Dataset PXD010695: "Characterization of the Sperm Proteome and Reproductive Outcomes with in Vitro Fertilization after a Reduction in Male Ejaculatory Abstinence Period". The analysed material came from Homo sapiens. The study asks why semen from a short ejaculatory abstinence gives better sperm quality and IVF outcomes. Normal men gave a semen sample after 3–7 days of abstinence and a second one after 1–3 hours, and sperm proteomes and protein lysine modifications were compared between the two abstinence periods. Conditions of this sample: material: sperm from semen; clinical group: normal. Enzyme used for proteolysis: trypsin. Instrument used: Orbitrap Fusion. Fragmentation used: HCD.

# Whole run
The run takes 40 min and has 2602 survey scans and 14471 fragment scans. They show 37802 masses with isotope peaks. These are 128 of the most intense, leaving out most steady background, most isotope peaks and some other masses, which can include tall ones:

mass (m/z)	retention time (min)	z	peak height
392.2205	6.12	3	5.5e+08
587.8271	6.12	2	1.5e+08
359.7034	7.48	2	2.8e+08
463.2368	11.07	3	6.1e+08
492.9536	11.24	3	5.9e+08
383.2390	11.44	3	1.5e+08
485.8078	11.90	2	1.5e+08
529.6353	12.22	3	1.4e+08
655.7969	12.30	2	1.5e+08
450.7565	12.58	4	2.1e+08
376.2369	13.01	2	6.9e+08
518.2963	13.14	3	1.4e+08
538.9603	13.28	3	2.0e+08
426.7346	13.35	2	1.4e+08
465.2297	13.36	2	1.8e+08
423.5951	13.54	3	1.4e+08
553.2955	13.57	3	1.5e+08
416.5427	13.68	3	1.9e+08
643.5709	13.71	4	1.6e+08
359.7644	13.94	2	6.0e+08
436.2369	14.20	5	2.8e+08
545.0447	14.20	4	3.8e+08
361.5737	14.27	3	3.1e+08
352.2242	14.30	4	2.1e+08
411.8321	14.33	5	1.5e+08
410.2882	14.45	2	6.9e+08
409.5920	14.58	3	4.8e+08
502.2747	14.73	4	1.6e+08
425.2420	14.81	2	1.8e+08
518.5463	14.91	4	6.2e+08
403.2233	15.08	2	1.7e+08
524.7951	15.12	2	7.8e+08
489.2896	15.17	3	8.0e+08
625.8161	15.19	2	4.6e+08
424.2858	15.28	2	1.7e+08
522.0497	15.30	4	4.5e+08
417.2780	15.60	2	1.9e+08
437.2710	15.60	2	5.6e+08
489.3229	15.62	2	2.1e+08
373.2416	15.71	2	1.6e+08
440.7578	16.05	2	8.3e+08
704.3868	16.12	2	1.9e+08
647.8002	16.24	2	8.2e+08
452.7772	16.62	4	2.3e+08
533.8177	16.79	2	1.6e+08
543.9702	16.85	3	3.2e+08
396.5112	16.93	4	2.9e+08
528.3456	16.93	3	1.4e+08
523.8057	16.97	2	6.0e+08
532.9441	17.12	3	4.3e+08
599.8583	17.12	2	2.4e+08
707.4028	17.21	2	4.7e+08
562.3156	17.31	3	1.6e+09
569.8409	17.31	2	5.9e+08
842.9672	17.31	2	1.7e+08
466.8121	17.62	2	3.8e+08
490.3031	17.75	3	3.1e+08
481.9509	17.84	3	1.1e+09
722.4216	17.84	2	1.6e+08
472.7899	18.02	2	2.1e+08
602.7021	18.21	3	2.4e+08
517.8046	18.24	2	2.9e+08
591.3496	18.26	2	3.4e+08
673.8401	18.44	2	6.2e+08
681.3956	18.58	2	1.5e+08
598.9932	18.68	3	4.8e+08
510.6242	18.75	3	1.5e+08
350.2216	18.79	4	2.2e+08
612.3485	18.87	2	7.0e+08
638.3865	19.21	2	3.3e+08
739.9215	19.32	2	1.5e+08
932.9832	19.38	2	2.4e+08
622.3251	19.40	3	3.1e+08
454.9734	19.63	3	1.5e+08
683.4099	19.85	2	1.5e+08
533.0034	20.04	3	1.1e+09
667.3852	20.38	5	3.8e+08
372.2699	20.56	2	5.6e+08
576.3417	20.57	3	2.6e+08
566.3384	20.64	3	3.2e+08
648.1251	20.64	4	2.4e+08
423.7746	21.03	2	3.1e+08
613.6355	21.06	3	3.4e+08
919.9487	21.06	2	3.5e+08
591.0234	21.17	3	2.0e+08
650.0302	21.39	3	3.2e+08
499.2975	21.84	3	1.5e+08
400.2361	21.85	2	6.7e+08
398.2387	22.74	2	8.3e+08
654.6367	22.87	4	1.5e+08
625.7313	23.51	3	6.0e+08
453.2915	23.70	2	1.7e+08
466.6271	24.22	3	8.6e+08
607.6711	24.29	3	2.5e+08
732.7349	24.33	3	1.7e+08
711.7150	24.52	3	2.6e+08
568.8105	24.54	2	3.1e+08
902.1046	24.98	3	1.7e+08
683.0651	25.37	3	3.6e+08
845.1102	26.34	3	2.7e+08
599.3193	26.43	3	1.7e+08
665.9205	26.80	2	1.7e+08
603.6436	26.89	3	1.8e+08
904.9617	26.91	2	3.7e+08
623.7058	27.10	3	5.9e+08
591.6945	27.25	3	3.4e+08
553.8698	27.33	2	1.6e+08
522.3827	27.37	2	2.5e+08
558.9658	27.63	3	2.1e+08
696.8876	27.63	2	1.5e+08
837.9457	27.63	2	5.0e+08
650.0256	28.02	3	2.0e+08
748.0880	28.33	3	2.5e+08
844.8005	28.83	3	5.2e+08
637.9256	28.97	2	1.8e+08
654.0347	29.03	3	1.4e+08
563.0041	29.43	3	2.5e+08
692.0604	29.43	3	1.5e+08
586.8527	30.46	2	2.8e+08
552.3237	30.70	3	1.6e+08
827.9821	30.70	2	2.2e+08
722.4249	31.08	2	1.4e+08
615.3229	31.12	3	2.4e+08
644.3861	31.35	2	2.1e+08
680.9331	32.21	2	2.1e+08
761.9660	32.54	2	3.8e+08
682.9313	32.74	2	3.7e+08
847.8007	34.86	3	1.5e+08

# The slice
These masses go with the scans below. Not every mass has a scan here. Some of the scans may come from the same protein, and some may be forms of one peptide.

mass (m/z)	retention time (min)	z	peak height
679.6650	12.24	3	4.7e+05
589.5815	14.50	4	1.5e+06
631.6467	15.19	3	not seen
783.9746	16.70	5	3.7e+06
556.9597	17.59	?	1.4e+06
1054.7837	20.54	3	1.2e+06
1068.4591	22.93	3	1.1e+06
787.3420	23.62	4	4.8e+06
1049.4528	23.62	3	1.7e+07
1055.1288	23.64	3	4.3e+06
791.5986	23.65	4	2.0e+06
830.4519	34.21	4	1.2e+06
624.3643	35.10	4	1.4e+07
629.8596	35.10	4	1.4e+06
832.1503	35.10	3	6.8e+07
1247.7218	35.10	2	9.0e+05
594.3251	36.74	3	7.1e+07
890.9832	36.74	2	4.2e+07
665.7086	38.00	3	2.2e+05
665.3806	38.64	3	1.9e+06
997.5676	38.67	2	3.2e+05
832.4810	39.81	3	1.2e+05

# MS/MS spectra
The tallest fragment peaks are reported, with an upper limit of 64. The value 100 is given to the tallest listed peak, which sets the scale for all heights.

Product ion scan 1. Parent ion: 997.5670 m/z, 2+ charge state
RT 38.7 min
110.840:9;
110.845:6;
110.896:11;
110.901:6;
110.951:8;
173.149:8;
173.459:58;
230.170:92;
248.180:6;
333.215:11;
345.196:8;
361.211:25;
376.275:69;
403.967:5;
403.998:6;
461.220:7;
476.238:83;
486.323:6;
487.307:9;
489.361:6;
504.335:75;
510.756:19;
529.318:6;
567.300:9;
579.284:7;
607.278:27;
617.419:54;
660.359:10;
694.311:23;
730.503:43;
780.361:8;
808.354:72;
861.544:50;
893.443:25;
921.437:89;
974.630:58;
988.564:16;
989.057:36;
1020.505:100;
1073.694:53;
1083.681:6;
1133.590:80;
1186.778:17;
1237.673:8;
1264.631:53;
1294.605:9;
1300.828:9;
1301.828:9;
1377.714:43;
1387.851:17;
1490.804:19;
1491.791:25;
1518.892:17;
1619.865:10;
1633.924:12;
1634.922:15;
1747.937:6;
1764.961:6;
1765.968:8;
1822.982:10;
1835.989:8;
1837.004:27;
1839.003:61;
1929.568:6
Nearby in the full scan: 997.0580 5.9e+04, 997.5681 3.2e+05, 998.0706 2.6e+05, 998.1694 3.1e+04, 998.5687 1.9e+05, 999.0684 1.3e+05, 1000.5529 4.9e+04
Candidate sequences:
* [TMT6plex]-MDMSNIVLMLIQK[TMT6plex] (near certain)
From: A-kinase anchor protein 4 (AKAP4, Q5JQC9)
Fragment matches:
110.840:9 = ?;
110.845:6 = ?;
110.896:11 = ?;
110.901:6 = ?;
110.951:8 = ?;
173.149:8 = ?;
173.459:58 = ?;
230.170:92 = intact tag;
248.180:6 = ?;
333.215:11 = a1;
345.196:8 = ?;
361.211:25 = b1;
376.275:69 = y1;
403.967:5 = ?;
403.998:6 = ?;
461.220:7 = ?;
476.238:83 = b2;
486.323:6 = y2-H2O;
487.307:9 = y2-NH3;
489.361:6 = ?;
504.335:75 = y2;
510.756:19 = ?;
529.318:6 = ?;
567.300:9 = ?;
579.284:7 = a3;
607.278:27 = b3;
617.419:54 = y3;
660.359:10 = ?;
694.311:23 = b4;
730.503:43 = y4;
780.361:8 = a5;
808.354:72 = b5;
861.544:50 = y5;
893.443:25 = a6;
921.437:89 = b6;
974.630:58 = y6;
988.564:16 = precursor-H2O(2+);
989.057:36 = precursor-NH3(2+);
1020.505:100 = b7;
1073.694:53 = y7;
1083.681:6 = ?;
1133.590:80 = b8;
1186.778:17 = y8;
1237.673:8 = ?;
1264.631:53 = b9;
1294.605:9 = ?;
1300.828:9 = y9;
1301.828:9 = y9 iso1;
1377.714:43 = b10;
1387.851:17 = y10;
1490.804:19 = b11;
1491.791:25 = ?;
1518.892:17 = y11;
1619.865:10 = ?;
1633.924:12 = y12;
1634.922:15 = y12 iso1;
1747.937:6 = ?;
1764.961:6 = ?;
1765.968:8 = ?;
1822.982:10 = ?;
1835.989:8 = ?;
1837.004:27 = ?;
1839.003:61 = ?;
1929.568:6 = ?

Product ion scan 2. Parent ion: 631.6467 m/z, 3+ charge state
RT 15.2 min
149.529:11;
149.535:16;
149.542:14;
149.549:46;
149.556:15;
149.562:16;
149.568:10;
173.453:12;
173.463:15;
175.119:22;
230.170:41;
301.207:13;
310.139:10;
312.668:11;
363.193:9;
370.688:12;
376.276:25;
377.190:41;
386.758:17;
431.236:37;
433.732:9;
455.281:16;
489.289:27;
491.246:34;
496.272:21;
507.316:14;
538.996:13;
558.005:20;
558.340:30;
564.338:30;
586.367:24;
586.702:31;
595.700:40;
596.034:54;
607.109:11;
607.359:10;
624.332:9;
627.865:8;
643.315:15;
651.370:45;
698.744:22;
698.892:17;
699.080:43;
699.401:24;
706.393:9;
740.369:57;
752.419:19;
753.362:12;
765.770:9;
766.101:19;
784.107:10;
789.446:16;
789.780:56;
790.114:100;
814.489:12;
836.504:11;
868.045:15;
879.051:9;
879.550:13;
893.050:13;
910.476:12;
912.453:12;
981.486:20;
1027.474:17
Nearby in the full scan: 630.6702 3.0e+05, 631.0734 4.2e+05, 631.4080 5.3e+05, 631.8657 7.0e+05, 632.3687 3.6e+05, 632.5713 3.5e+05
Candidate sequences:
* [TMT6plex]-EHQELDC[Carbamidomethyl]TSGMK[TMT6plex] (near certain)
From: A-kinase anchor protein 4 (AKAP4, Q5JQC9)
Fragment matches:
149.529:11 = ?;
149.535:16 = ?;
149.542:14 = ?;
149.549:46 = ?;
149.556:15 = ?;
149.562:16 = ?;
149.568:10 = ?;
173.453:12 = ?;
173.463:15 = ?;
175.119:22 = ?;
230.170:41 = intact tag;
301.207:13 = ?;
310.139:10 = ?;
312.668:11 = b3(2+);
363.193:9 = ?;
370.688:12 = ?;
376.276:25 = y1;
377.190:41 = b4(2+);
386.758:17 = ?;
431.236:37 = ?;
433.732:9 = b5(2+);
455.281:16 = ?;
489.289:27 = ?;
491.246:34 = b6(2+);
496.272:21 = b2;
507.316:14 = y2;
538.996:13 = ?;
558.005:20 = ?;
558.340:30 = ?;
564.338:30 = y3;
586.367:24 = ?;
586.702:31 = ?;
595.700:40 = ?;
596.034:54 = ?;
607.109:11 = ?;
607.359:10 = ?;
624.332:9 = b3;
627.865:8 = ?;
643.315:15 = ?;
651.370:45 = y4;
698.744:22 = ?;
698.892:17 = ?;
699.080:43 = ?;
699.401:24 = ?;
706.393:9 = ?;
740.369:57 = ?;
752.419:19 = y5;
753.362:12 = ?;
765.770:9 = ?;
766.101:19 = ?;
784.107:10 = ?;
789.446:16 = ?;
789.780:56 = ?;
790.114:100 = ?;
814.489:12 = ?;
836.504:11 = ?;
868.045:15 = ?;
879.051:9 = ?;
879.550:13 = ?;
893.050:13 = ?;
910.476:12 = ?;
912.453:12 = y6;
981.486:20 = b6;
1027.474:17 = y7

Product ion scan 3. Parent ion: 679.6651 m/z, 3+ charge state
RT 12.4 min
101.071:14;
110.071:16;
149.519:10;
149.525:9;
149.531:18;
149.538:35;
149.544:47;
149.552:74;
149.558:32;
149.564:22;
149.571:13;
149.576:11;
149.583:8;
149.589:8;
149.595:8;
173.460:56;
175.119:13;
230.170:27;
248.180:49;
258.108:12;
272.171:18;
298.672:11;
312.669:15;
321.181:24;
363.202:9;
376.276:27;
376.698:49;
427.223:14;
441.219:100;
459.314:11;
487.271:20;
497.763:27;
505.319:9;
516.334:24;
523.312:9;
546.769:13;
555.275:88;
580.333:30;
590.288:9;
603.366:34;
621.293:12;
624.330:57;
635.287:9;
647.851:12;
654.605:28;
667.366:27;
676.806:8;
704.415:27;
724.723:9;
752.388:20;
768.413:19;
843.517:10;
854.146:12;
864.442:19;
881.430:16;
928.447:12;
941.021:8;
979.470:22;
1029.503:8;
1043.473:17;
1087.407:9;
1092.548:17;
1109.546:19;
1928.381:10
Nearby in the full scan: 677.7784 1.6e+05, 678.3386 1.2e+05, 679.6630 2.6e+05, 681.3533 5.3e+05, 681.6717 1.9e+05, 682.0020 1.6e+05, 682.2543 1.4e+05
Candidate sequences:
* [TMT6plex]-QEHQELDC[Carbamidomethyl]TSGM[Oxidation]K[TMT6plex] (near certain)
From: A-kinase anchor protein 4 (AKAP4, Q5JQC9)
Fragment matches:
101.071:14 = imm. Q;
110.071:16 = imm. H;
149.519:10 = ?;
149.525:9 = ?;
149.531:18 = ?;
149.538:35 = ?;
149.544:47 = ?;
149.552:74 = ?;
149.558:32 = ?;
149.564:22 = ?;
149.571:13 = ?;
149.576:11 = ?;
149.583:8 = ?;
149.589:8 = ?;
149.595:8 = ?;
173.460:56 = ?;
175.119:13 = ?;
230.170:27 = intact tag;
248.180:49 = ?;
258.108:12 = int. QE;
272.171:18 = ?;
298.672:11 = ?;
312.669:15 = b3(2+);
321.181:24 = ?;
363.202:9 = ?;
376.276:27 = y1;
376.698:49 = b4(2+);
427.223:14 = ?;
441.219:100 = b5(2+);
459.314:11 = y2-CH4SO;
487.271:20 = b2;
497.763:27 = b6(2+);
505.319:9 = ?;
516.334:24 = y3-CH4SO;
523.312:9 = y2;
546.769:13 = ?;
555.275:88 = b7(2+);
580.333:30 = y3;
590.288:9 = ?;
603.366:34 = y4-CH4SO;
621.293:12 = ?;
624.330:57 = b3;
635.287:9 = b8(2+);
647.851:12 = ?;
654.605:28 = ?;
667.366:27 = y4;
676.806:8 = b9-H2O(2+);
704.415:27 = y5-CH4SO;
724.723:9 = ?;
752.388:20 = b4;
768.413:19 = y5;
843.517:10 = ?;
854.146:12 = ?;
864.442:19 = y6-CH4SO;
881.430:16 = b5;
928.447:12 = y6;
941.021:8 = ?;
979.470:22 = y7-CH4SO;
1029.503:8 = ?;
1043.473:17 = y7;
1087.407:9 = ?;
1092.548:17 = ?;
1109.546:19 = b7;
1928.381:10 = ?

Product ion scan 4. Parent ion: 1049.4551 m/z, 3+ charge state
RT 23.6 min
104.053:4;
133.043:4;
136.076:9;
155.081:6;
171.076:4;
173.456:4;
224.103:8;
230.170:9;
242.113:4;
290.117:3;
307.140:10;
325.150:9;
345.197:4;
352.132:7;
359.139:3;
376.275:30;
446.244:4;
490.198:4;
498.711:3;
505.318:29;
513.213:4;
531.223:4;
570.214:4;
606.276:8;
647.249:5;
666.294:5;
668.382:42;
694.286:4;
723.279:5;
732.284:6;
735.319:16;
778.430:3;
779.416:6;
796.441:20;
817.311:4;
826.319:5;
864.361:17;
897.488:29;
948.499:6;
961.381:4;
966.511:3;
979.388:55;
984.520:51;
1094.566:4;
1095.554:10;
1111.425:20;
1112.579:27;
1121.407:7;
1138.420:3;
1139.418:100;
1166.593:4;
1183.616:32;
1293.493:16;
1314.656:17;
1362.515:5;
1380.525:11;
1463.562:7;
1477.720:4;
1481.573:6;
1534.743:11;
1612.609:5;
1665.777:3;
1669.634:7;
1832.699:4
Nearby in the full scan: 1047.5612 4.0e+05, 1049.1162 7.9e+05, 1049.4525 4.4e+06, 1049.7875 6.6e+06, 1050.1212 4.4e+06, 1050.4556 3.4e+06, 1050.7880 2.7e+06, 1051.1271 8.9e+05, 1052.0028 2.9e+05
Candidate sequences:
* [TMT6plex]-DTC[Carbamidomethyl]EEDC[Carbamidomethyl]PGSTMGYMAQSTQYEK[TMT6plex] (near certain)
From: A-kinase anchor protein 4 (AKAP4, Q5JQC9)
Fragment matches:
104.053:4 = imm. M;
133.043:4 = imm. C(cam);
136.076:9 = imm. Y;
155.081:6 = int. PG;
171.076:4 = ?;
173.456:4 = ?;
224.103:8 = int. PGS-H2O;
230.170:9 = intact tag;
242.113:4 = int. PGS;
290.117:3 = int. TMG;
307.140:10 = ?;
325.150:9 = ?;
345.197:4 = b1;
352.132:7 = int. MGY;
359.139:3 = ?;
376.275:30 = y1;
446.244:4 = b2;
490.198:4 = ?;
498.711:3 = ?;
505.318:29 = y2;
513.213:4 = ?;
531.223:4 = int. PGSTMG;
570.214:4 = ?;
606.276:8 = b3;
647.249:5 = ?;
666.294:5 = ?;
668.382:42 = y3;
694.286:4 = ?;
723.279:5 = ?;
732.284:6 = ?;
735.319:16 = b4;
778.430:3 = y4-H2O;
779.416:6 = y4-NH3;
796.441:20 = y4;
817.311:4 = ?;
826.319:5 = ?;
864.361:17 = b5;
897.488:29 = y5;
948.499:6 = ?;
961.381:4 = b6-H2O;
966.511:3 = y6-H2O;
979.388:55 = b6;
984.520:51 = y6;
1094.566:4 = y7-H2O;
1095.554:10 = y7-NH3;
1111.425:20 = a7;
1112.579:27 = y7;
1121.407:7 = b7-H2O;
1138.420:3 = ?;
1139.418:100 = b7;
1166.593:4 = y8-NH3;
1183.616:32 = y8;
1293.493:16 = b9;
1314.656:17 = y9;
1362.515:5 = b10-H2O;
1380.525:11 = b10;
1463.562:7 = b11-H2O;
1477.720:4 = y10;
1481.573:6 = b11;
1534.743:11 = y11;
1612.609:5 = b12;
1665.777:3 = y12;
1669.634:7 = b13;
1832.699:4 = b14

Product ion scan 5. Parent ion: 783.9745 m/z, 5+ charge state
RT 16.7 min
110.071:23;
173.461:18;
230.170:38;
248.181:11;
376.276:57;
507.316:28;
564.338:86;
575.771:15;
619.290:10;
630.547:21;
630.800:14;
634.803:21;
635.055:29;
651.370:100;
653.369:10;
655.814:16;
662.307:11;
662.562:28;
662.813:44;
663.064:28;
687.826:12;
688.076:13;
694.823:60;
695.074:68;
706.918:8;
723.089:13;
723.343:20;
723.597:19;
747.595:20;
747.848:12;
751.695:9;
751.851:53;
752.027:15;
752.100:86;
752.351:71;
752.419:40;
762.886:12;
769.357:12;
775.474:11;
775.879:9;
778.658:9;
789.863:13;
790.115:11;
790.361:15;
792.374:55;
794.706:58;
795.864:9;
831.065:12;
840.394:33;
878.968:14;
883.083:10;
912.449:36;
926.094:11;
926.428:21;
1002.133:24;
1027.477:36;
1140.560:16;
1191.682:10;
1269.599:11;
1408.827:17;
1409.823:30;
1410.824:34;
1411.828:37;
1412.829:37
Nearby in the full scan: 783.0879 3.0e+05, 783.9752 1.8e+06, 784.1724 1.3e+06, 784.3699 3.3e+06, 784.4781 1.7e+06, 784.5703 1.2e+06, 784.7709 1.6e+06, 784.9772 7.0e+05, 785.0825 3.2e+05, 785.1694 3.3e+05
Compared with scan 2, this peptide measures about 2022.92 Da heavier. The peaks in common include scan 2's y1, y2, y3, y4, y5, y6 and y7.
Candidate sequences:
* [TMT6plex]-AASMSN[Deamidated]RSDK[TMT6plex]AEEQC[Carbamidomethyl]QEHQELDC[Carbamidomethyl]TSGMK[TMT6plex] (likely)
* [TMT6plex]-AASMSNRSDK[TMT6plex]AEEQC[Carbamidomethyl]QEHQELDC[Carbamidomethyl]TSGMK[TMT6plex] with an M+1 precursor (long shot)
Deamidation and a 13C precursor both add about 1 Da.
From: A-kinase anchor protein 4 (AKAP4, Q5JQC9)
Fragment matches, assuming the first:
110.071:23 = imm. H;
173.461:18 = ?;
230.170:38 = intact tag;
248.181:11 = ?;
376.276:57 = y1;
507.316:28 = y2;
564.338:86 = y3;
575.771:15 = b9(2+);
619.290:10 = ?;
630.547:21 = ?;
630.800:14 = ?;
634.803:21 = ?;
635.055:29 = ?;
651.370:100 = y4;
653.369:10 = ?;
655.814:16 = ?;
662.307:11 = ?;
662.562:28 = ?;
662.813:44 = ?;
663.064:28 = ?;
687.826:12 = ?;
688.076:13 = ?;
694.823:60 = ?;
695.074:68 = ?;
706.918:8 = ?;
723.089:13 = ?;
723.343:20 = ?;
723.597:19 = ?;
747.595:20 = ?;
747.848:12 = ?;
751.695:9 = b16(3+);
751.851:53 = ?;
752.027:15 = b16(3+) iso1;
752.100:86 = ?;
752.351:71 = ?;
752.419:40 = y5;
762.886:12 = ?;
769.357:12 = ?;
775.474:11 = ?;
775.879:9 = ?;
778.658:9 = ?;
789.863:13 = ?;
790.115:11 = ?;
790.361:15 = ?;
792.374:55 = b6;
794.706:58 = b17(3+);
795.864:9 = ?;
831.065:12 = ?;
840.394:33 = b18(3+);
878.968:14 = ?;
883.083:10 = b19(3+);
912.449:36 = y6;
926.094:11 = b20(3+);
926.428:21 = b20(3+) iso1;
1002.133:24 = b22(3+);
1027.477:36 = y7;
1140.560:16 = y8;
1191.682:10 = ?;
1269.599:11 = y9;
1408.827:17 = ?;
1409.823:30 = ?;
1410.824:34 = ?;
1411.828:37 = ?;
1412.829:37 = ?

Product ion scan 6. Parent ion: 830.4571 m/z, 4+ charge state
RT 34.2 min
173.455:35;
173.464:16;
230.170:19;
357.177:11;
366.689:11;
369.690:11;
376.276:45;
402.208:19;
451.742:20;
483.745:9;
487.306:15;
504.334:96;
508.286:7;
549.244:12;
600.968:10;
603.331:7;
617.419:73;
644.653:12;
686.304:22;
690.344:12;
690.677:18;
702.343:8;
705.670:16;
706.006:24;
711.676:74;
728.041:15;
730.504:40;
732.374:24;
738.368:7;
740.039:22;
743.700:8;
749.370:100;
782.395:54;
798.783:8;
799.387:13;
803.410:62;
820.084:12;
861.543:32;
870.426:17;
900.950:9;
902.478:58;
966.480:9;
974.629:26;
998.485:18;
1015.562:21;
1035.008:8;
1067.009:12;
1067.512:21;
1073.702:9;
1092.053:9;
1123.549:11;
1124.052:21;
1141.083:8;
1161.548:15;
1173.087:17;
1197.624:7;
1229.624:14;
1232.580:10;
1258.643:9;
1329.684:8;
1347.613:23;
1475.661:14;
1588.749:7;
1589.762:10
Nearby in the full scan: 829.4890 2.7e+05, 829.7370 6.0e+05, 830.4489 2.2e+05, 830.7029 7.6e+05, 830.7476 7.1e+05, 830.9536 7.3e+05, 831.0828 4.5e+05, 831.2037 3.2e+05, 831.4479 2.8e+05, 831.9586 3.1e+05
Against scan 1, the neutral mass is about 1324.68 Da heavier. Shared peaks include that scan's y1, y2, y3, y4, y5, y6 and y7.
Candidate sequences:
* [TMT6plex]-ENQHLDSQK[TMT6plex]M[Oxidation]DMSNIVLMLIQK[TMT6plex] (likely)
* [TMT6plex]-ENQHLDSQK[TMT6plex]MDM[Oxidation]SNIVLMLIQK[TMT6plex] (long shot)
Positional isomers that this scan does not fully resolve.
From: A-kinase anchor protein 4 (AKAP4, Q5JQC9)
Fragment matches, assuming the first:
173.455:35 = ?;
173.464:16 = ?;
230.170:19 = intact tag;
357.177:11 = ?;
366.689:11 = ?;
369.690:11 = b4(2+);
376.276:45 = y1;
402.208:19 = ?;
451.742:20 = ?;
483.745:9 = b6(2+);
487.306:15 = y2-NH3;
504.334:96 = y2;
508.286:7 = ?;
549.244:12 = ?;
600.968:10 = b11(3+);
603.331:7 = ?;
617.419:73 = y3;
644.653:12 = b12(3+);
686.304:22 = ?;
690.344:12 = ?;
690.677:18 = ?;
702.343:8 = ?;
705.670:16 = ?;
706.006:24 = ?;
711.676:74 = b14(3+);
728.041:15 = ?;
730.504:40 = y4;
732.374:24 = ?;
738.368:7 = b4;
740.039:22 = ?;
743.700:8 = ?;
749.370:100 = b15(3+);
782.395:54 = b16(3+);
798.783:8 = ?;
799.387:13 = ?;
803.410:62 = ?;
820.084:12 = b17(3+);
861.543:32 = y5;
870.426:17 = ?;
900.950:9 = b11(2+);
902.478:58 = ?;
966.480:9 = b6;
974.629:26 = y6;
998.485:18 = ?;
1015.562:21 = ?;
1035.008:8 = ?;
1067.009:12 = b14(2+);
1067.512:21 = b14(2+) iso1;
1073.702:9 = y7;
1092.053:9 = ?;
1123.549:11 = b15(2+);
1124.052:21 = b15(2+) iso1;
1141.083:8 = ?;
1161.548:15 = ?;
1173.087:17 = b16(2+);
1197.624:7 = ?;
1229.624:14 = b17(2+);
1232.580:10 = ?;
1258.643:9 = ?;
1329.684:8 = ?;
1347.613:23 = ?;
1475.661:14 = ?;
1588.749:7 = ?;
1589.762:10 = ?

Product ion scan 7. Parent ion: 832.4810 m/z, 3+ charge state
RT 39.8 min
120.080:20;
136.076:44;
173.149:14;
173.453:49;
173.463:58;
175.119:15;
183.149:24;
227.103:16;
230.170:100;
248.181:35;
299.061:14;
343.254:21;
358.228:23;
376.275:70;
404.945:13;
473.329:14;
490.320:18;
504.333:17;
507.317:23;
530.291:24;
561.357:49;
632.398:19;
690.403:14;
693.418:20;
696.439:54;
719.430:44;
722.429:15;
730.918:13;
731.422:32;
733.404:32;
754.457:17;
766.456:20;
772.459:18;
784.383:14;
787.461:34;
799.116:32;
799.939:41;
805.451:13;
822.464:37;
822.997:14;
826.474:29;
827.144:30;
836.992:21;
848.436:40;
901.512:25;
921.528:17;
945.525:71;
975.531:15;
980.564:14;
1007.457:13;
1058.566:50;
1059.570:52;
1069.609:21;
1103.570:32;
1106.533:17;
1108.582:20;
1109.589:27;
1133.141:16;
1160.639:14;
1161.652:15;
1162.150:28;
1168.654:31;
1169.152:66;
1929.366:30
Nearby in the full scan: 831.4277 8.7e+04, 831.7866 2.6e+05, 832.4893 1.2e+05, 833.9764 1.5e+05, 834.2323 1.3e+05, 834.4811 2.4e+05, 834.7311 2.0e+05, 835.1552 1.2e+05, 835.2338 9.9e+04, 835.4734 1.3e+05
Candidate sequences:
* [TMT6plex]-QANGQFIDK[TMT6plex]LVESVMK[TMT6plex] with an M+1 precursor (near certain)
From: A-kinase anchor protein 4 (AKAP4, Q5JQC9)
Fragment matches:
120.080:20 = imm. F;
136.076:44 = ?;
173.149:14 = ?;
173.453:49 = ?;
173.463:58 = ?;
175.119:15 = ?;
183.149:24 = ?;
227.103:16 = ?;
230.170:100 = intact tag;
248.181:35 = ?;
299.061:14 = ?;
343.254:21 = ?;
358.228:23 = b1;
376.275:70 = y1;
404.945:13 = ?;
473.329:14 = ?;
490.320:18 = ?;
504.333:17 = ?;
507.317:23 = y2;
530.291:24 = ?;
561.357:49 = ?;
632.398:19 = ?;
690.403:14 = ?;
693.418:20 = y4;
696.439:54 = y8(2+);
719.430:44 = ?;
722.429:15 = ?;
730.918:13 = b9(2+);
731.422:32 = b9(2+) iso1;
733.404:32 = ?;
754.457:17 = ?;
766.456:20 = ?;
772.459:18 = ?;
784.383:14 = ?;
787.461:34 = b10(2+);
799.116:32 = ?;
799.939:41 = ?;
805.451:13 = ?;
822.464:37 = y5;
822.997:14 = ?;
826.474:29 = precursor-NH3(3+);
827.144:30 = ?;
836.992:21 = b11(2+);
848.436:40 = ?;
901.512:25 = b12(2+);
921.528:17 = y6;
945.525:71 = ?;
975.531:15 = ?;
980.564:14 = ?;
1007.457:13 = ?;
1058.566:50 = ?;
1059.570:52 = ?;
1069.609:21 = ?;
1103.570:32 = b8;
1106.533:17 = ?;
1108.582:20 = ?;
1109.589:27 = ?;
1133.141:16 = ?;
1160.639:14 = ?;
1161.652:15 = ?;
1162.150:28 = ?;
1168.654:31 = ?;
1169.152:66 = ?;
1929.366:30 = ?

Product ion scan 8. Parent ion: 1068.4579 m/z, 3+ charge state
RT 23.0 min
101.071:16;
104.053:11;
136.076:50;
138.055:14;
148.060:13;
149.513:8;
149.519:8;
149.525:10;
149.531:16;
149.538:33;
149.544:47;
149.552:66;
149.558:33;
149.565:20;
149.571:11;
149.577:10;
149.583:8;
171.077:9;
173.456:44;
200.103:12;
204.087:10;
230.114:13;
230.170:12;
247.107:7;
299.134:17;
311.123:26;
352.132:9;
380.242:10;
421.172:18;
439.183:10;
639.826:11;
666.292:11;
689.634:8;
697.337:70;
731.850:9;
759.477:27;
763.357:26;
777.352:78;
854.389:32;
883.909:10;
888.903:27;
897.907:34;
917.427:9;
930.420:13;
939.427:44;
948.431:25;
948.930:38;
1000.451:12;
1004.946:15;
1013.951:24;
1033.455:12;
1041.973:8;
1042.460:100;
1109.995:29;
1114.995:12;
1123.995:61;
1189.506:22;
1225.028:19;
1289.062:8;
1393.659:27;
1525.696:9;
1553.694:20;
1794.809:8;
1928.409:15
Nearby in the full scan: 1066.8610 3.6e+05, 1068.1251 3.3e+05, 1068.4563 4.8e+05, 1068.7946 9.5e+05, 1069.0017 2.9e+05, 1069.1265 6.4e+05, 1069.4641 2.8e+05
Candidate sequences:
* [TMT6plex]-GK[TMT6plex]DTC[Carbamidomethyl]EEDC[Carbamidomethyl]PGSTMGYMAQSTQYE (near certain)
From: A-kinase anchor protein 4 (AKAP4, Q5JQC9)
Fragment matches:
101.071:16 = imm. Q;
104.053:11 = imm. M;
136.076:50 = imm. Y;
138.055:14 = ?;
148.060:13 = y1;
149.513:8 = ?;
149.519:8 = ?;
149.525:10 = ?;
149.531:16 = ?;
149.538:33 = ?;
149.544:47 = ?;
149.552:66 = ?;
149.558:33 = ?;
149.565:20 = ?;
149.571:11 = ?;
149.577:10 = ?;
149.583:8 = ?;
171.077:9 = ?;
173.456:44 = ?;
200.103:12 = int. AQ;
204.087:10 = ?;
230.114:13 = int. TQ;
230.170:12 = intact tag;
247.107:7 = ?;
299.134:17 = ?;
311.123:26 = y2;
352.132:9 = int. MGY;
380.242:10 = b3(2+);
421.172:18 = y3-H2O;
439.183:10 = y3;
639.826:11 = b7(2+);
666.292:11 = ?;
689.634:8 = ?;
697.337:70 = b8(2+);
731.850:9 = ?;
759.477:27 = b3;
763.357:26 = ?;
777.352:78 = b9(2+);
854.389:32 = b11(2+);
883.909:10 = ?;
888.903:27 = b12-H2O(2+);
897.907:34 = b12(2+);
917.427:9 = ?;
930.420:13 = ?;
939.427:44 = b13-H2O(2+);
948.431:25 = b13(2+);
948.930:38 = b13(2+) iso1;
1000.451:12 = ?;
1004.946:15 = b14-H2O(2+);
1013.951:24 = b14(2+);
1033.455:12 = b15-H2O(2+);
1041.973:8 = ?;
1042.460:100 = b15(2+);
1109.995:29 = ?;
1114.995:12 = b16-H2O(2+);
1123.995:61 = b16(2+);
1189.506:22 = b17(2+);
1225.028:19 = b18(2+);
1289.062:8 = b19(2+);
1393.659:27 = b8;
1525.696:9 = a9;
1553.694:20 = b9;
1794.809:8 = b12;
1928.409:15 = ?

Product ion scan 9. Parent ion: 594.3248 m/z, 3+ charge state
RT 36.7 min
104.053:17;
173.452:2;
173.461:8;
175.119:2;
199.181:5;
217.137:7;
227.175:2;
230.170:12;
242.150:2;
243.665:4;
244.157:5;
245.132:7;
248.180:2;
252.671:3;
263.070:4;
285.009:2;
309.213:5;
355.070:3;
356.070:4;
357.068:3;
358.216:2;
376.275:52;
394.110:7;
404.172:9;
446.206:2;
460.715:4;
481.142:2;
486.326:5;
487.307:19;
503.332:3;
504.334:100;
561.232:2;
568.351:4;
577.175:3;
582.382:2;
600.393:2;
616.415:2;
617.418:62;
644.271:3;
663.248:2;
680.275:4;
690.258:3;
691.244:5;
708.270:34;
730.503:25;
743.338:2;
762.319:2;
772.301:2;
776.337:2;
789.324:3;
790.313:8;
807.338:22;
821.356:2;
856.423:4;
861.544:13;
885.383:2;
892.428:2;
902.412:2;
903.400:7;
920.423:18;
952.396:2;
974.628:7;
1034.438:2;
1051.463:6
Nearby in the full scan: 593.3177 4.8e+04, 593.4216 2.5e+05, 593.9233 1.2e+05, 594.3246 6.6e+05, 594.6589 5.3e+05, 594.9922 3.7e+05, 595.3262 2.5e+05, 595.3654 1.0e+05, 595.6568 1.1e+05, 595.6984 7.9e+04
Relative to scan 1, the neutral mass is about 213.17 Da lighter. Recurring here: that scan's y1, y2, y3, y4, y5 and y6. Shifted by that mass: scan 1's b2 to 263.070, b3 to 394.110, b4 to 481.142, b6 to 708.270, b7 to 807.338.
Candidate sequences:
* M[Oxidation]DMSNIVLMLIQK[TMT6plex] (near certain)
From: A-kinase anchor protein 4 (AKAP4, Q5JQC9)
Fragment matches:
104.053:17 = imm. M;
173.452:2 = ?;
173.461:8 = ?;
175.119:2 = ?;
199.181:5 = int. LI-CO;
217.137:7 = int. LM-CO;
227.175:2 = int. LI;
230.170:12 = intact tag;
242.150:2 = int. IQ;
243.665:4 = ?;
244.157:5 = y2-NH3(2+);
245.132:7 = int. LM;
248.180:2 = ?;
252.671:3 = y2(2+);
263.070:4 = b2;
285.009:2 = ?;
309.213:5 = y3(2+);
355.070:3 = ?;
356.070:4 = ?;
357.068:3 = ?;
358.216:2 = int. LML;
376.275:52 = y1;
394.110:7 = b3;
404.172:9 = ?;
446.206:2 = int. MSNI;
460.715:4 = ?;
481.142:2 = b4;
486.326:5 = y2-H2O;
487.307:19 = y2-NH3;
503.332:3 = ?;
504.334:100 = y2;
561.232:2 = ?;
568.351:4 = ?;
577.175:3 = b5-H2O;
582.382:2 = ?;
600.393:2 = y3-NH3;
616.415:2 = ?;
617.418:62 = y3;
644.271:3 = b6-CH4SO;
663.248:2 = ?;
680.275:4 = a6;
690.258:3 = b6-H2O;
691.244:5 = b6-NH3;
708.270:34 = b6;
730.503:25 = y4;
743.338:2 = b7-CH4SO;
762.319:2 = ?;
772.301:2 = ?;
776.337:2 = ?;
789.324:3 = b7-H2O;
790.313:8 = b7-NH3;
807.338:22 = b7;
821.356:2 = ?;
856.423:4 = b8-CH4SO;
861.544:13 = y5;
885.383:2 = ?;
892.428:2 = a8;
902.412:2 = b8-H2O;
903.400:7 = b8-NH3;
920.423:18 = b8;
952.396:2 = ?;
974.628:7 = y6;
1034.438:2 = b9-NH3;
1051.463:6 = b9

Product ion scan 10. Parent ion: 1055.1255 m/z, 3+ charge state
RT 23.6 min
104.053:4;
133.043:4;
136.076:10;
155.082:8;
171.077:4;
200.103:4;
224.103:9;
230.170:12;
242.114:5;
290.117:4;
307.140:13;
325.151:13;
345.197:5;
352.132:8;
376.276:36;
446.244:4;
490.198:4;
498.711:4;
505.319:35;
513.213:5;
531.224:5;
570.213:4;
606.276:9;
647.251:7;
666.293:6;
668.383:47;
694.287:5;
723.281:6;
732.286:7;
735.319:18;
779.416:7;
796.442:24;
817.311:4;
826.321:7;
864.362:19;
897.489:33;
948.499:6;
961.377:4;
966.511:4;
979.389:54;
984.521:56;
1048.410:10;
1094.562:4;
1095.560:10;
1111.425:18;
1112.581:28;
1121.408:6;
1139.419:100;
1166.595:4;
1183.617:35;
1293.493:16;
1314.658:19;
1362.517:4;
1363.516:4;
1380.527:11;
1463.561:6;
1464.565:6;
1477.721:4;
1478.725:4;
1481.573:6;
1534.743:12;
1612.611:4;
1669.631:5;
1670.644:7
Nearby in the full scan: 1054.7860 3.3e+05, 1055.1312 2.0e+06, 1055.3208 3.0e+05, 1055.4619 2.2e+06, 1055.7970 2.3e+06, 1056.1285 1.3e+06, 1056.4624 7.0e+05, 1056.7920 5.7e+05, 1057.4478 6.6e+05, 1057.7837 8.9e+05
Candidate sequences:
* [TMT6plex]-DTC[Carbamidomethyl]EEDC[Carbamidomethyl]PGSTM[Oxidation]GYMAQSTQYEK[TMT6plex] with an M+1 precursor (near certain)
From: A-kinase anchor protein 4 (AKAP4, Q5JQC9)
Fragment matches:
104.053:4 = imm. M;
133.043:4 = imm. C(cam);
136.076:10 = imm. Y;
155.082:8 = int. PG;
171.077:4 = ?;
200.103:4 = int. AQ;
224.103:9 = int. PGS-H2O;
230.170:12 = intact tag;
242.114:5 = int. PGS;
290.117:4 = ?;
307.140:13 = ?;
325.151:13 = ?;
345.197:5 = b1;
352.132:8 = int. GYM;
376.276:36 = y1;
446.244:4 = b2;
490.198:4 = int. PGSTM[Oxidation];
498.711:4 = ?;
505.319:35 = y2;
513.213:5 = ?;
531.224:5 = ?;
570.213:4 = ?;
606.276:9 = b3;
647.251:7 = ?;
666.293:6 = ?;
668.383:47 = y3;
694.287:5 = ?;
723.281:6 = ?;
732.286:7 = ?;
735.319:18 = b4;
779.416:7 = y4-NH3;
796.442:24 = y4;
817.311:4 = ?;
826.321:7 = ?;
864.362:19 = b5;
897.489:33 = y5;
948.499:6 = ?;
961.377:4 = b6-H2O;
966.511:4 = y6-H2O;
979.389:54 = b6;
984.521:56 = y6;
1048.410:10 = ?;
1094.562:4 = y7-H2O;
1095.560:10 = y7-NH3;
1111.425:18 = a7;
1112.581:28 = y7;
1121.408:6 = b7-H2O;
1139.419:100 = b7;
1166.595:4 = y8-NH3;
1183.617:35 = y8;
1293.493:16 = b9;
1314.658:19 = y9;
1362.517:4 = b10-H2O;
1363.516:4 = b10-H2O iso1;
1380.527:11 = b10;
1463.561:6 = b11-H2O;
1464.565:6 = b11-H2O iso1;
1477.721:4 = y10;
1478.725:4 = y10 iso1;
1481.573:6 = b11;
1534.743:12 = y11;
1612.611:4 = ?;
1669.631:5 = ?;
1670.644:7 = ?

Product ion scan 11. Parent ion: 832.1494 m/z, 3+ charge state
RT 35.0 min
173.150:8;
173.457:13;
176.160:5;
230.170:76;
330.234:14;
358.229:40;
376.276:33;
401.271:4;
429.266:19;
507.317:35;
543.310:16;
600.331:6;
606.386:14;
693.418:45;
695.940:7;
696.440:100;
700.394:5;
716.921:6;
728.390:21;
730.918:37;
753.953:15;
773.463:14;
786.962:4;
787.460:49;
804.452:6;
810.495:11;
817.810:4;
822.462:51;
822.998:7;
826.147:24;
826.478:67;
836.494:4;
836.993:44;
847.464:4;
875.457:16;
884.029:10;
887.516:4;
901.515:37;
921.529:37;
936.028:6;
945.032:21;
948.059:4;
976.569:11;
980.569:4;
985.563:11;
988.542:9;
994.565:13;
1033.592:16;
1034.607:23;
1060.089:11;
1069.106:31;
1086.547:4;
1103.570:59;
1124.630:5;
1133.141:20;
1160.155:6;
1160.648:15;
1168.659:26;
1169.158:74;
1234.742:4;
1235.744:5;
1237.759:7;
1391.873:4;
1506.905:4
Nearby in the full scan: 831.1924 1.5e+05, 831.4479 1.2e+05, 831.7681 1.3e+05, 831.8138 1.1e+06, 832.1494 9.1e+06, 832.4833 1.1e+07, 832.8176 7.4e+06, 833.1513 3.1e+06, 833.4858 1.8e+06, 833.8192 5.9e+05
Candidate sequences:
* [TMT6plex]-QANGQFIDK[TMT6plex]LVESVMK[TMT6plex] (near certain)
From: A-kinase anchor protein 4 (AKAP4, Q5JQC9)
Fragment matches:
173.150:8 = ?;
173.457:13 = ?;
176.160:5 = ?;
230.170:76 = intact tag;
330.234:14 = a1;
358.229:40 = b1;
376.276:33 = y1;
401.271:4 = a2;
429.266:19 = b2;
507.317:35 = y2;
543.310:16 = b3;
600.331:6 = b4;
606.386:14 = y3;
693.418:45 = y4;
695.940:7 = ?;
696.440:100 = y8(2+);
700.394:5 = a5;
716.921:6 = ?;
728.390:21 = b5;
730.918:37 = b9(2+);
753.953:15 = y9(2+);
773.463:14 = ?;
786.962:4 = ?;
787.460:49 = b10(2+);
804.452:6 = y5-H2O;
810.495:11 = y10(2+);
817.810:4 = ?;
822.462:51 = y5;
822.998:7 = ?;
826.147:24 = precursor-H2O(3+);
826.478:67 = precursor-NH3(3+);
836.494:4 = ?;
836.993:44 = b11(2+);
847.464:4 = a6;
875.457:16 = b6;
884.029:10 = y11(2+);
887.516:4 = ?;
901.515:37 = b12(2+);
921.529:37 = y6;
936.028:6 = b13-H2O(2+);
945.032:21 = b13(2+);
948.059:4 = y12(2+);
976.569:11 = y13(2+);
980.569:4 = ?;
985.563:11 = b14-H2O(2+);
988.542:9 = b7;
994.565:13 = b14(2+);
1033.592:16 = y14(2+);
1034.607:23 = y7;
1060.089:11 = b15(2+);
1069.106:31 = y15(2+);
1086.547:4 = b8-NH3;
1103.570:59 = b8;
1124.630:5 = ?;
1133.141:20 = ?;
1160.155:6 = ?;
1160.648:15 = ?;
1168.659:26 = ?;
1169.158:74 = ?;
1234.742:4 = ?;
1235.744:5 = ?;
1237.759:7 = ?;
1391.873:4 = y8;
1506.905:4 = y9

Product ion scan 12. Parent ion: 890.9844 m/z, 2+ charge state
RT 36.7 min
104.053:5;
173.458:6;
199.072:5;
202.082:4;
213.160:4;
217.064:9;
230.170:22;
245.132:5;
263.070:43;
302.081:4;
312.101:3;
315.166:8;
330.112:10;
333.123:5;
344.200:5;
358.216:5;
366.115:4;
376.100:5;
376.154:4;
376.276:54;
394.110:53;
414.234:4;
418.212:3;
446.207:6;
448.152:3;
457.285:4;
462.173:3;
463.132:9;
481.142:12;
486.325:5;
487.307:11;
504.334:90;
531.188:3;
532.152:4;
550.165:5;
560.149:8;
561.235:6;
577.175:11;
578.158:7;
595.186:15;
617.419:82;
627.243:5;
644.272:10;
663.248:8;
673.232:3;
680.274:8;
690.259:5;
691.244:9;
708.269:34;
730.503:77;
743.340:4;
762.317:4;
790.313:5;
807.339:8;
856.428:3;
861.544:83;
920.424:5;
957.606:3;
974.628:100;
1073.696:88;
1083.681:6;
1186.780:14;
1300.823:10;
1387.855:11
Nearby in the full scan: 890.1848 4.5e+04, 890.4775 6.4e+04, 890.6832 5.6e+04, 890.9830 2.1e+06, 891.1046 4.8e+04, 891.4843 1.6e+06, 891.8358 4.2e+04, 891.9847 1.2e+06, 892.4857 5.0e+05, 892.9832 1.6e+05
Same neutral mass as scan 9, in a different charge state and at about the same time. Recurring here: scan 9's b7, b8, y1, y2, y3, y4, y5 and y6.
Candidate sequences:
* M[Oxidation]DMSNIVLMLIQK[TMT6plex] (near certain)
From: A-kinase anchor protein 4 (AKAP4, Q5JQC9)
Fragment matches:
104.053:5 = imm. M;
173.458:6 = ?;
199.072:5 = b2-CH4SO;
202.082:4 = int. SN;
213.160:4 = int. IV;
217.064:9 = ?;
230.170:22 = intact tag;
245.132:5 = int. LM;
263.070:43 = b2;
302.081:4 = ?;
312.101:3 = ?;
315.166:8 = int. SNI;
330.112:10 = b3-CH4SO;
333.123:5 = int. MSN;
344.200:5 = int. VLM;
358.216:5 = int. LML;
366.115:4 = a3;
376.100:5 = b3-H2O;
376.154:4 = ?;
376.276:54 = y1;
394.110:53 = b3;
414.234:4 = int. SNIV;
418.212:3 = ?;
446.207:6 = int. MSNI;
448.152:3 = int. DMSN;
457.285:4 = int. IVLM;
462.173:3 = ?;
463.132:9 = b4-H2O;
481.142:12 = b4;
486.325:5 = y2-H2O;
487.307:11 = y2-NH3;
504.334:90 = y2;
531.188:3 = b5-CH4SO;
532.152:4 = ?;
550.165:5 = ?;
560.149:8 = ?;
561.235:6 = ?;
577.175:11 = b5-H2O;
578.158:7 = b5-NH3;
595.186:15 = b5;
617.419:82 = y3;
627.243:5 = ?;
644.272:10 = b6-CH4SO;
663.248:8 = ?;
673.232:3 = ?;
680.274:8 = a6;
690.259:5 = b6-H2O;
691.244:9 = b6-NH3;
708.269:34 = b6;
730.503:77 = y4;
743.340:4 = b7-CH4SO;
762.317:4 = ?;
790.313:5 = b7-NH3;
807.339:8 = b7;
856.428:3 = b8-CH4SO;
861.544:83 = y5;
920.424:5 = b8;
957.606:3 = y6-NH3;
974.628:100 = y6;
1073.696:88 = y7;
1083.681:6 = ?;
1186.780:14 = y8;
1300.823:10 = y9;
1387.855:11 = y10

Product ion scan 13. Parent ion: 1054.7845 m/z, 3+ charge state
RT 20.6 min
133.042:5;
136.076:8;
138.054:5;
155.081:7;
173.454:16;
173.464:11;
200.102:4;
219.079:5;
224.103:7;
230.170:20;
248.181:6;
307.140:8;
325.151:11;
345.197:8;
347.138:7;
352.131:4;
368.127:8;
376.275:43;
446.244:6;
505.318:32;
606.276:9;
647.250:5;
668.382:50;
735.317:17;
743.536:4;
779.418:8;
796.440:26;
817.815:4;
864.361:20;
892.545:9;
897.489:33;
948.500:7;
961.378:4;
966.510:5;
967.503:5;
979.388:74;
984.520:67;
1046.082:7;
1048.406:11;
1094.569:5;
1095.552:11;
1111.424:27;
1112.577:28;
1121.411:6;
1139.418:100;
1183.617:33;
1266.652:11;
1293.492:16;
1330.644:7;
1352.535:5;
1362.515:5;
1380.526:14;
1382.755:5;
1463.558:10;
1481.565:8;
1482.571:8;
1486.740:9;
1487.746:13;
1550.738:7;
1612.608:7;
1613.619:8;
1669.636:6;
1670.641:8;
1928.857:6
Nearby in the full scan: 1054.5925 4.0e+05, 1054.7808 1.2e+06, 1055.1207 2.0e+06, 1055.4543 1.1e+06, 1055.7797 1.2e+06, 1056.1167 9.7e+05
Against scan 4, this peptide measures about 15.99 Da heavier. Recurring here: that scan's y1, y2, y3, y4, y5, y6, y7 and y8. Shifted by that mass: scan 4's y9 to 1330.644, y11 to 1550.738.
Candidate sequences:
* [TMT6plex]-DTC[Carbamidomethyl]EEDC[Carbamidomethyl]PGSTMGYM[Oxidation]AQSTQYEK[TMT6plex] (near certain)
From: A-kinase anchor protein 4 (AKAP4, Q5JQC9)
Fragment matches:
133.042:5 = imm. C(cam);
136.076:8 = imm. Y;
138.054:5 = ?;
155.081:7 = int. PG;
173.454:16 = ?;
173.464:11 = ?;
200.102:4 = int. AQ;
219.079:5 = int. M[Oxidation]A;
224.103:7 = ?;
230.170:20 = intact tag;
248.181:6 = ?;
307.140:8 = ?;
325.151:11 = ?;
345.197:8 = b1;
347.138:7 = int. M[Oxidation]AQ;
352.131:4 = int. MGY;
368.127:8 = int. GYM[Oxidation];
376.275:43 = y1;
446.244:6 = b2;
505.318:32 = y2;
606.276:9 = b3;
647.250:5 = ?;
668.382:50 = y3;
735.317:17 = b4;
743.536:4 = ?;
779.418:8 = y4-NH3;
796.440:26 = y4;
817.815:4 = ?;
864.361:20 = b5;
892.545:9 = ?;
897.489:33 = y5;
948.500:7 = ?;
961.378:4 = b6-H2O;
966.510:5 = y6-H2O;
967.503:5 = ?;
979.388:74 = b6;
984.520:67 = y6;
1046.082:7 = ?;
1048.406:11 = ?;
1094.569:5 = y7-H2O;
1095.552:11 = y7-NH3;
1111.424:27 = a7;
1112.577:28 = y7;
1121.411:6 = b7-H2O;
1139.418:100 = b7;
1183.617:33 = y8;
1266.652:11 = y9-CH4SO;
1293.492:16 = b9;
1330.644:7 = y9;
1352.535:5 = a10;
1362.515:5 = b10-H2O;
1380.526:14 = b10;
1382.755:5 = ?;
1463.558:10 = b11-H2O;
1481.565:8 = b11;
1482.571:8 = b11 iso1;
1486.740:9 = y11-CH4SO;
1487.746:13 = y11-CH4SO iso1;
1550.738:7 = y11;
1612.608:7 = b12;
1613.619:8 = b12 iso1;
1669.636:6 = b13;
1670.641:8 = b13 iso1;
1928.857:6 = ?

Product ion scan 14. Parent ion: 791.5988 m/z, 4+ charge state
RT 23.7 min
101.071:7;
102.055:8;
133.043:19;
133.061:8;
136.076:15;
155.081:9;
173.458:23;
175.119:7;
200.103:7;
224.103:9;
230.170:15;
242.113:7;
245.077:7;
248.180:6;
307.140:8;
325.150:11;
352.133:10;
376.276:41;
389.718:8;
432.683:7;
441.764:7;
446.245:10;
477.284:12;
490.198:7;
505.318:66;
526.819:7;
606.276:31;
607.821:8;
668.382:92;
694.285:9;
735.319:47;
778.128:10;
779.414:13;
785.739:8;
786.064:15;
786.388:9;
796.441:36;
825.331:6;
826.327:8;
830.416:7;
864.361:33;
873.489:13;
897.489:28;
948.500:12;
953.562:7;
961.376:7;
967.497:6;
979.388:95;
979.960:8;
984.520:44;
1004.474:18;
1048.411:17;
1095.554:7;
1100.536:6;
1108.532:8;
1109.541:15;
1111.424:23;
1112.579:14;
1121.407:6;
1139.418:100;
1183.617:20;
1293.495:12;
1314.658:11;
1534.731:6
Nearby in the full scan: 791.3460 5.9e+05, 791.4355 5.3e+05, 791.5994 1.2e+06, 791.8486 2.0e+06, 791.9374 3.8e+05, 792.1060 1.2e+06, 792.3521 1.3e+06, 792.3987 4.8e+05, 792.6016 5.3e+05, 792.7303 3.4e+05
Candidate sequences:
* [TMT6plex]-DTC[Carbamidomethyl]EEDC[Carbamidomethyl]PGSTM[Oxidation]GYMAQSTQYEK[TMT6plex] with an M+1 precursor (very likely)
* [TMT6plex]-DTC[Carbamidomethyl]EEDC[Carbamidomethyl]PGSTMGYM[Oxidation]AQSTQYEK[TMT6plex] with an M+1 precursor (long shot)
Positional isomers that this scan does not fully resolve.
From: A-kinase anchor protein 4 (AKAP4, Q5JQC9)
Fragment matches, assuming the first:
101.071:7 = imm. Q;
102.055:8 = imm. E;
133.043:19 = imm. C(cam);
133.061:8 = ?;
136.076:15 = imm. Y;
155.081:9 = int. PG;
173.458:23 = ?;
175.119:7 = ?;
200.103:7 = int. AQ;
224.103:9 = int. PGS-H2O;
230.170:15 = intact tag;
242.113:7 = int. PGS;
245.077:7 = int. ED;
248.180:6 = ?;
307.140:8 = ?;
325.150:11 = ?;
352.133:10 = int. GYM;
376.276:41 = y1;
389.718:8 = y4-H2O(2+);
432.683:7 = ?;
441.764:7 = ?;
446.245:10 = b2;
477.284:12 = ?;
490.198:7 = int. PGSTM[Oxidation];
505.318:66 = y2;
526.819:7 = ?;
606.276:31 = b3;
607.821:8 = ?;
668.382:92 = y3;
694.285:9 = ?;
735.319:47 = b4;
778.128:10 = ?;
779.414:13 = y4-NH3;
785.739:8 = ?;
786.064:15 = ?;
786.388:9 = ?;
796.441:36 = y4;
825.331:6 = ?;
826.327:8 = ?;
830.416:7 = ?;
864.361:33 = b5;
873.489:13 = ?;
897.489:28 = y5;
948.500:12 = ?;
953.562:7 = ?;
961.376:7 = b6-H2O;
967.497:6 = y6-NH3;
979.388:95 = b6;
979.960:8 = ?;
984.520:44 = y6;
1004.474:18 = ?;
1048.411:17 = ?;
1095.554:7 = y7-NH3;
1100.536:6 = ?;
1108.532:8 = ?;
1109.541:15 = ?;
1111.424:23 = a7;
1112.579:14 = y7;
1121.407:6 = b7-H2O;
1139.418:100 = b7;
1183.617:20 = y8;
1293.495:12 = b9;
1314.658:11 = y9;
1534.731:6 = y11

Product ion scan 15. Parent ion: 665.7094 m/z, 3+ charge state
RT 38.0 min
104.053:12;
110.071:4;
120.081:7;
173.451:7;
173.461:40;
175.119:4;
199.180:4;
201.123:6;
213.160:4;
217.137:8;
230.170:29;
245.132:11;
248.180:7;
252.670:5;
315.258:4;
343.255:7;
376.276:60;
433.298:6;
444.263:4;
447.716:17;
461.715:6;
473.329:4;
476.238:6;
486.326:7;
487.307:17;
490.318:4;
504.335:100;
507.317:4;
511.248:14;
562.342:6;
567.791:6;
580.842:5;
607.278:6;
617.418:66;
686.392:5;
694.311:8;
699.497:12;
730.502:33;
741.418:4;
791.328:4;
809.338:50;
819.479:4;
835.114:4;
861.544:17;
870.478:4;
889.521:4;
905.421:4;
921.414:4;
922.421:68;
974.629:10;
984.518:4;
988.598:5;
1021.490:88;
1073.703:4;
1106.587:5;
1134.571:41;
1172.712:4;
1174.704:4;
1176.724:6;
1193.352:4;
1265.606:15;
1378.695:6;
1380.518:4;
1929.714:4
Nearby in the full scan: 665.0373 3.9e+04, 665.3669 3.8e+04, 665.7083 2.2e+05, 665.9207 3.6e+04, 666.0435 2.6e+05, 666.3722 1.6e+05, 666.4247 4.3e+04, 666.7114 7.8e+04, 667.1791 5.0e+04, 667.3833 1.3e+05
Relative to scan 1, this peptide measures about 0.99 Da heavier. Recurring here: scan 1's b4, y1, y2, y3, y4, y5, y6 and y7. Moved by the same mass: that scan's b5 to 809.338, b6 to 922.421, b7 to 1021.490, b8 to 1134.571, b9 to 1265.606.
Candidate sequences:
* [TMT6plex]-MDMSN[Deamidated]IVLMLIQK[TMT6plex] (near certain)
From: A-kinase anchor protein 4 (AKAP4, Q5JQC9)
Fragment matches:
104.053:12 = imm. M;
110.071:4 = ?;
120.081:7 = ?;
173.451:7 = ?;
173.461:40 = ?;
175.119:4 = ?;
199.180:4 = ?;
201.123:6 = ?;
213.160:4 = int. IV;
217.137:8 = int. LM-CO;
230.170:29 = intact tag;
245.132:11 = int. LM;
248.180:7 = ?;
252.670:5 = y2(2+);
315.258:4 = ?;
343.255:7 = ?;
376.276:60 = y1;
433.298:6 = ?;
444.263:4 = ?;
447.716:17 = ?;
461.715:6 = ?;
473.329:4 = ?;
476.238:6 = b2;
486.326:7 = y2-H2O;
487.307:17 = y2-NH3;
490.318:4 = ?;
504.335:100 = y2;
507.317:4 = ?;
511.248:14 = ?;
562.342:6 = ?;
567.791:6 = ?;
580.842:5 = ?;
607.278:6 = b3;
617.418:66 = y3;
686.392:5 = ?;
694.311:8 = b4;
699.497:12 = ?;
730.502:33 = y4;
741.418:4 = ?;
791.328:4 = b5-H2O;
809.338:50 = b5;
819.479:4 = ?;
835.114:4 = ?;
861.544:17 = y5;
870.478:4 = ?;
889.521:4 = ?;
905.421:4 = ?;
921.414:4 = ?;
922.421:68 = b6;
974.629:10 = y6;
984.518:4 = ?;
988.598:5 = ?;
1021.490:88 = b7;
1073.703:4 = y7;
1106.587:5 = ?;
1134.571:41 = b8;
1172.712:4 = ?;
1174.704:4 = ?;
1176.724:6 = ?;
1193.352:4 = ?;
1265.606:15 = b9;
1378.695:6 = b10;
1380.518:4 = ?;
1929.714:4 = ?

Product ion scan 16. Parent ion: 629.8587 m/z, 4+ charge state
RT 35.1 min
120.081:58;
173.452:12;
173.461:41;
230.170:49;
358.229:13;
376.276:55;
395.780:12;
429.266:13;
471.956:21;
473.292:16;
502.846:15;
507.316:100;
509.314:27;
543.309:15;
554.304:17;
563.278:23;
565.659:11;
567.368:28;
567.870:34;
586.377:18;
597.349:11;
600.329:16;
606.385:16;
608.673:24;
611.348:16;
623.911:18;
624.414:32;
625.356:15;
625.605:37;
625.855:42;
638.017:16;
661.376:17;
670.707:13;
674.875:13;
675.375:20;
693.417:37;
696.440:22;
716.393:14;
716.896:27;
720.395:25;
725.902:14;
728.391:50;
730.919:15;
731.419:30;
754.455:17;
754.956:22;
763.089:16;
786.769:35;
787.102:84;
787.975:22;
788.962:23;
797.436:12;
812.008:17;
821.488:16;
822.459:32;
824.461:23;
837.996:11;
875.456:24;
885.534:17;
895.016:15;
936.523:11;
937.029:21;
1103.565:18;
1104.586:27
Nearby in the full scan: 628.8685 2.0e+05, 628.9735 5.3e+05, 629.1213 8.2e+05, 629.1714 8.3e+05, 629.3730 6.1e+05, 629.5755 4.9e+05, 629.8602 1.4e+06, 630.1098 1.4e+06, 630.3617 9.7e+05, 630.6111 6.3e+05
Candidate sequences: no reliable match

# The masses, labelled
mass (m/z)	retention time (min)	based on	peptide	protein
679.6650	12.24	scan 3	[TMT6plex]-QEHQELDC[Carbamidomethyl]TSGM[Oxidation]K[TMT6plex]	AKAP4
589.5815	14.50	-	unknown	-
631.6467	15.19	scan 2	[TMT6plex]-EHQELDC[Carbamidomethyl]TSGMK[TMT6plex]	AKAP4
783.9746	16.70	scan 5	[TMT6plex]-AASMSN[Deamidated]RSDK[TMT6plex]AEEQC[Carbamidomethyl]QEHQELDC[Carbamidomethyl]TSGMK[TMT6plex] (uncertain)	AKAP4
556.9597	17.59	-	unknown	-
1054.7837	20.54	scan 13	[TMT6plex]-DTC[Carbamidomethyl]EEDC[Carbamidomethyl]PGSTMGYM[Oxidation]AQSTQYEK[TMT6plex]	AKAP4
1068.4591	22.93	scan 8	[TMT6plex]-GK[TMT6plex]DTC[Carbamidomethyl]EEDC[Carbamidomethyl]PGSTMGYMAQSTQYE	AKAP4
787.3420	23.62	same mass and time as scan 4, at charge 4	[TMT6plex]-DTC[Carbamidomethyl]EEDC[Carbamidomethyl]PGSTMGYMAQSTQYEK[TMT6plex]	AKAP4
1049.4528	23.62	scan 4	[TMT6plex]-DTC[Carbamidomethyl]EEDC[Carbamidomethyl]PGSTMGYMAQSTQYEK[TMT6plex]	AKAP4
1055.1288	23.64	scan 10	[TMT6plex]-DTC[Carbamidomethyl]EEDC[Carbamidomethyl]PGSTM[Oxidation]GYMAQSTQYEK[TMT6plex] with an M+1 precursor	AKAP4
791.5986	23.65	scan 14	[TMT6plex]-DTC[Carbamidomethyl]EEDC[Carbamidomethyl]PGSTM[Oxidation]GYMAQSTQYEK[TMT6plex] with an M+1 precursor (site uncertain)	AKAP4
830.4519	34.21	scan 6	[TMT6plex]-ENQHLDSQK[TMT6plex]M[Oxidation]DMSNIVLMLIQK[TMT6plex] (site uncertain)	AKAP4
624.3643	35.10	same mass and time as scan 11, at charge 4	[TMT6plex]-QANGQFIDK[TMT6plex]LVESVMK[TMT6plex]	AKAP4
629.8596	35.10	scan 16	unknown	-
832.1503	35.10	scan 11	[TMT6plex]-QANGQFIDK[TMT6plex]LVESVMK[TMT6plex]	AKAP4
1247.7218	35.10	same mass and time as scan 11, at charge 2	[TMT6plex]-QANGQFIDK[TMT6plex]LVESVMK[TMT6plex]	AKAP4
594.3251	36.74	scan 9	M[Oxidation]DMSNIVLMLIQK[TMT6plex]	AKAP4
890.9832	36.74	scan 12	M[Oxidation]DMSNIVLMLIQK[TMT6plex]	AKAP4
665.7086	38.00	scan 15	[TMT6plex]-MDMSN[Deamidated]IVLMLIQK[TMT6plex]	AKAP4
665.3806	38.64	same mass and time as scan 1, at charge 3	[TMT6plex]-MDMSNIVLMLIQK[TMT6plex]	AKAP4
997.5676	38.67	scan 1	[TMT6plex]-MDMSNIVLMLIQK[TMT6plex]	AKAP4
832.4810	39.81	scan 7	[TMT6plex]-QANGQFIDK[TMT6plex]LVESVMK[TMT6plex] with an M+1 precursor	AKAP4

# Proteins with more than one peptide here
- Scans 1, 2, 3, 4, 5, 6, 7, 8, 9, 10, 11, 12, 13, 14 and 15: 8 peptides of A-kinase anchor protein 4 (AKAP4, Q5JQC9). These scans cover residues 562-586, 615-636 and 663-706 of its 854 residues.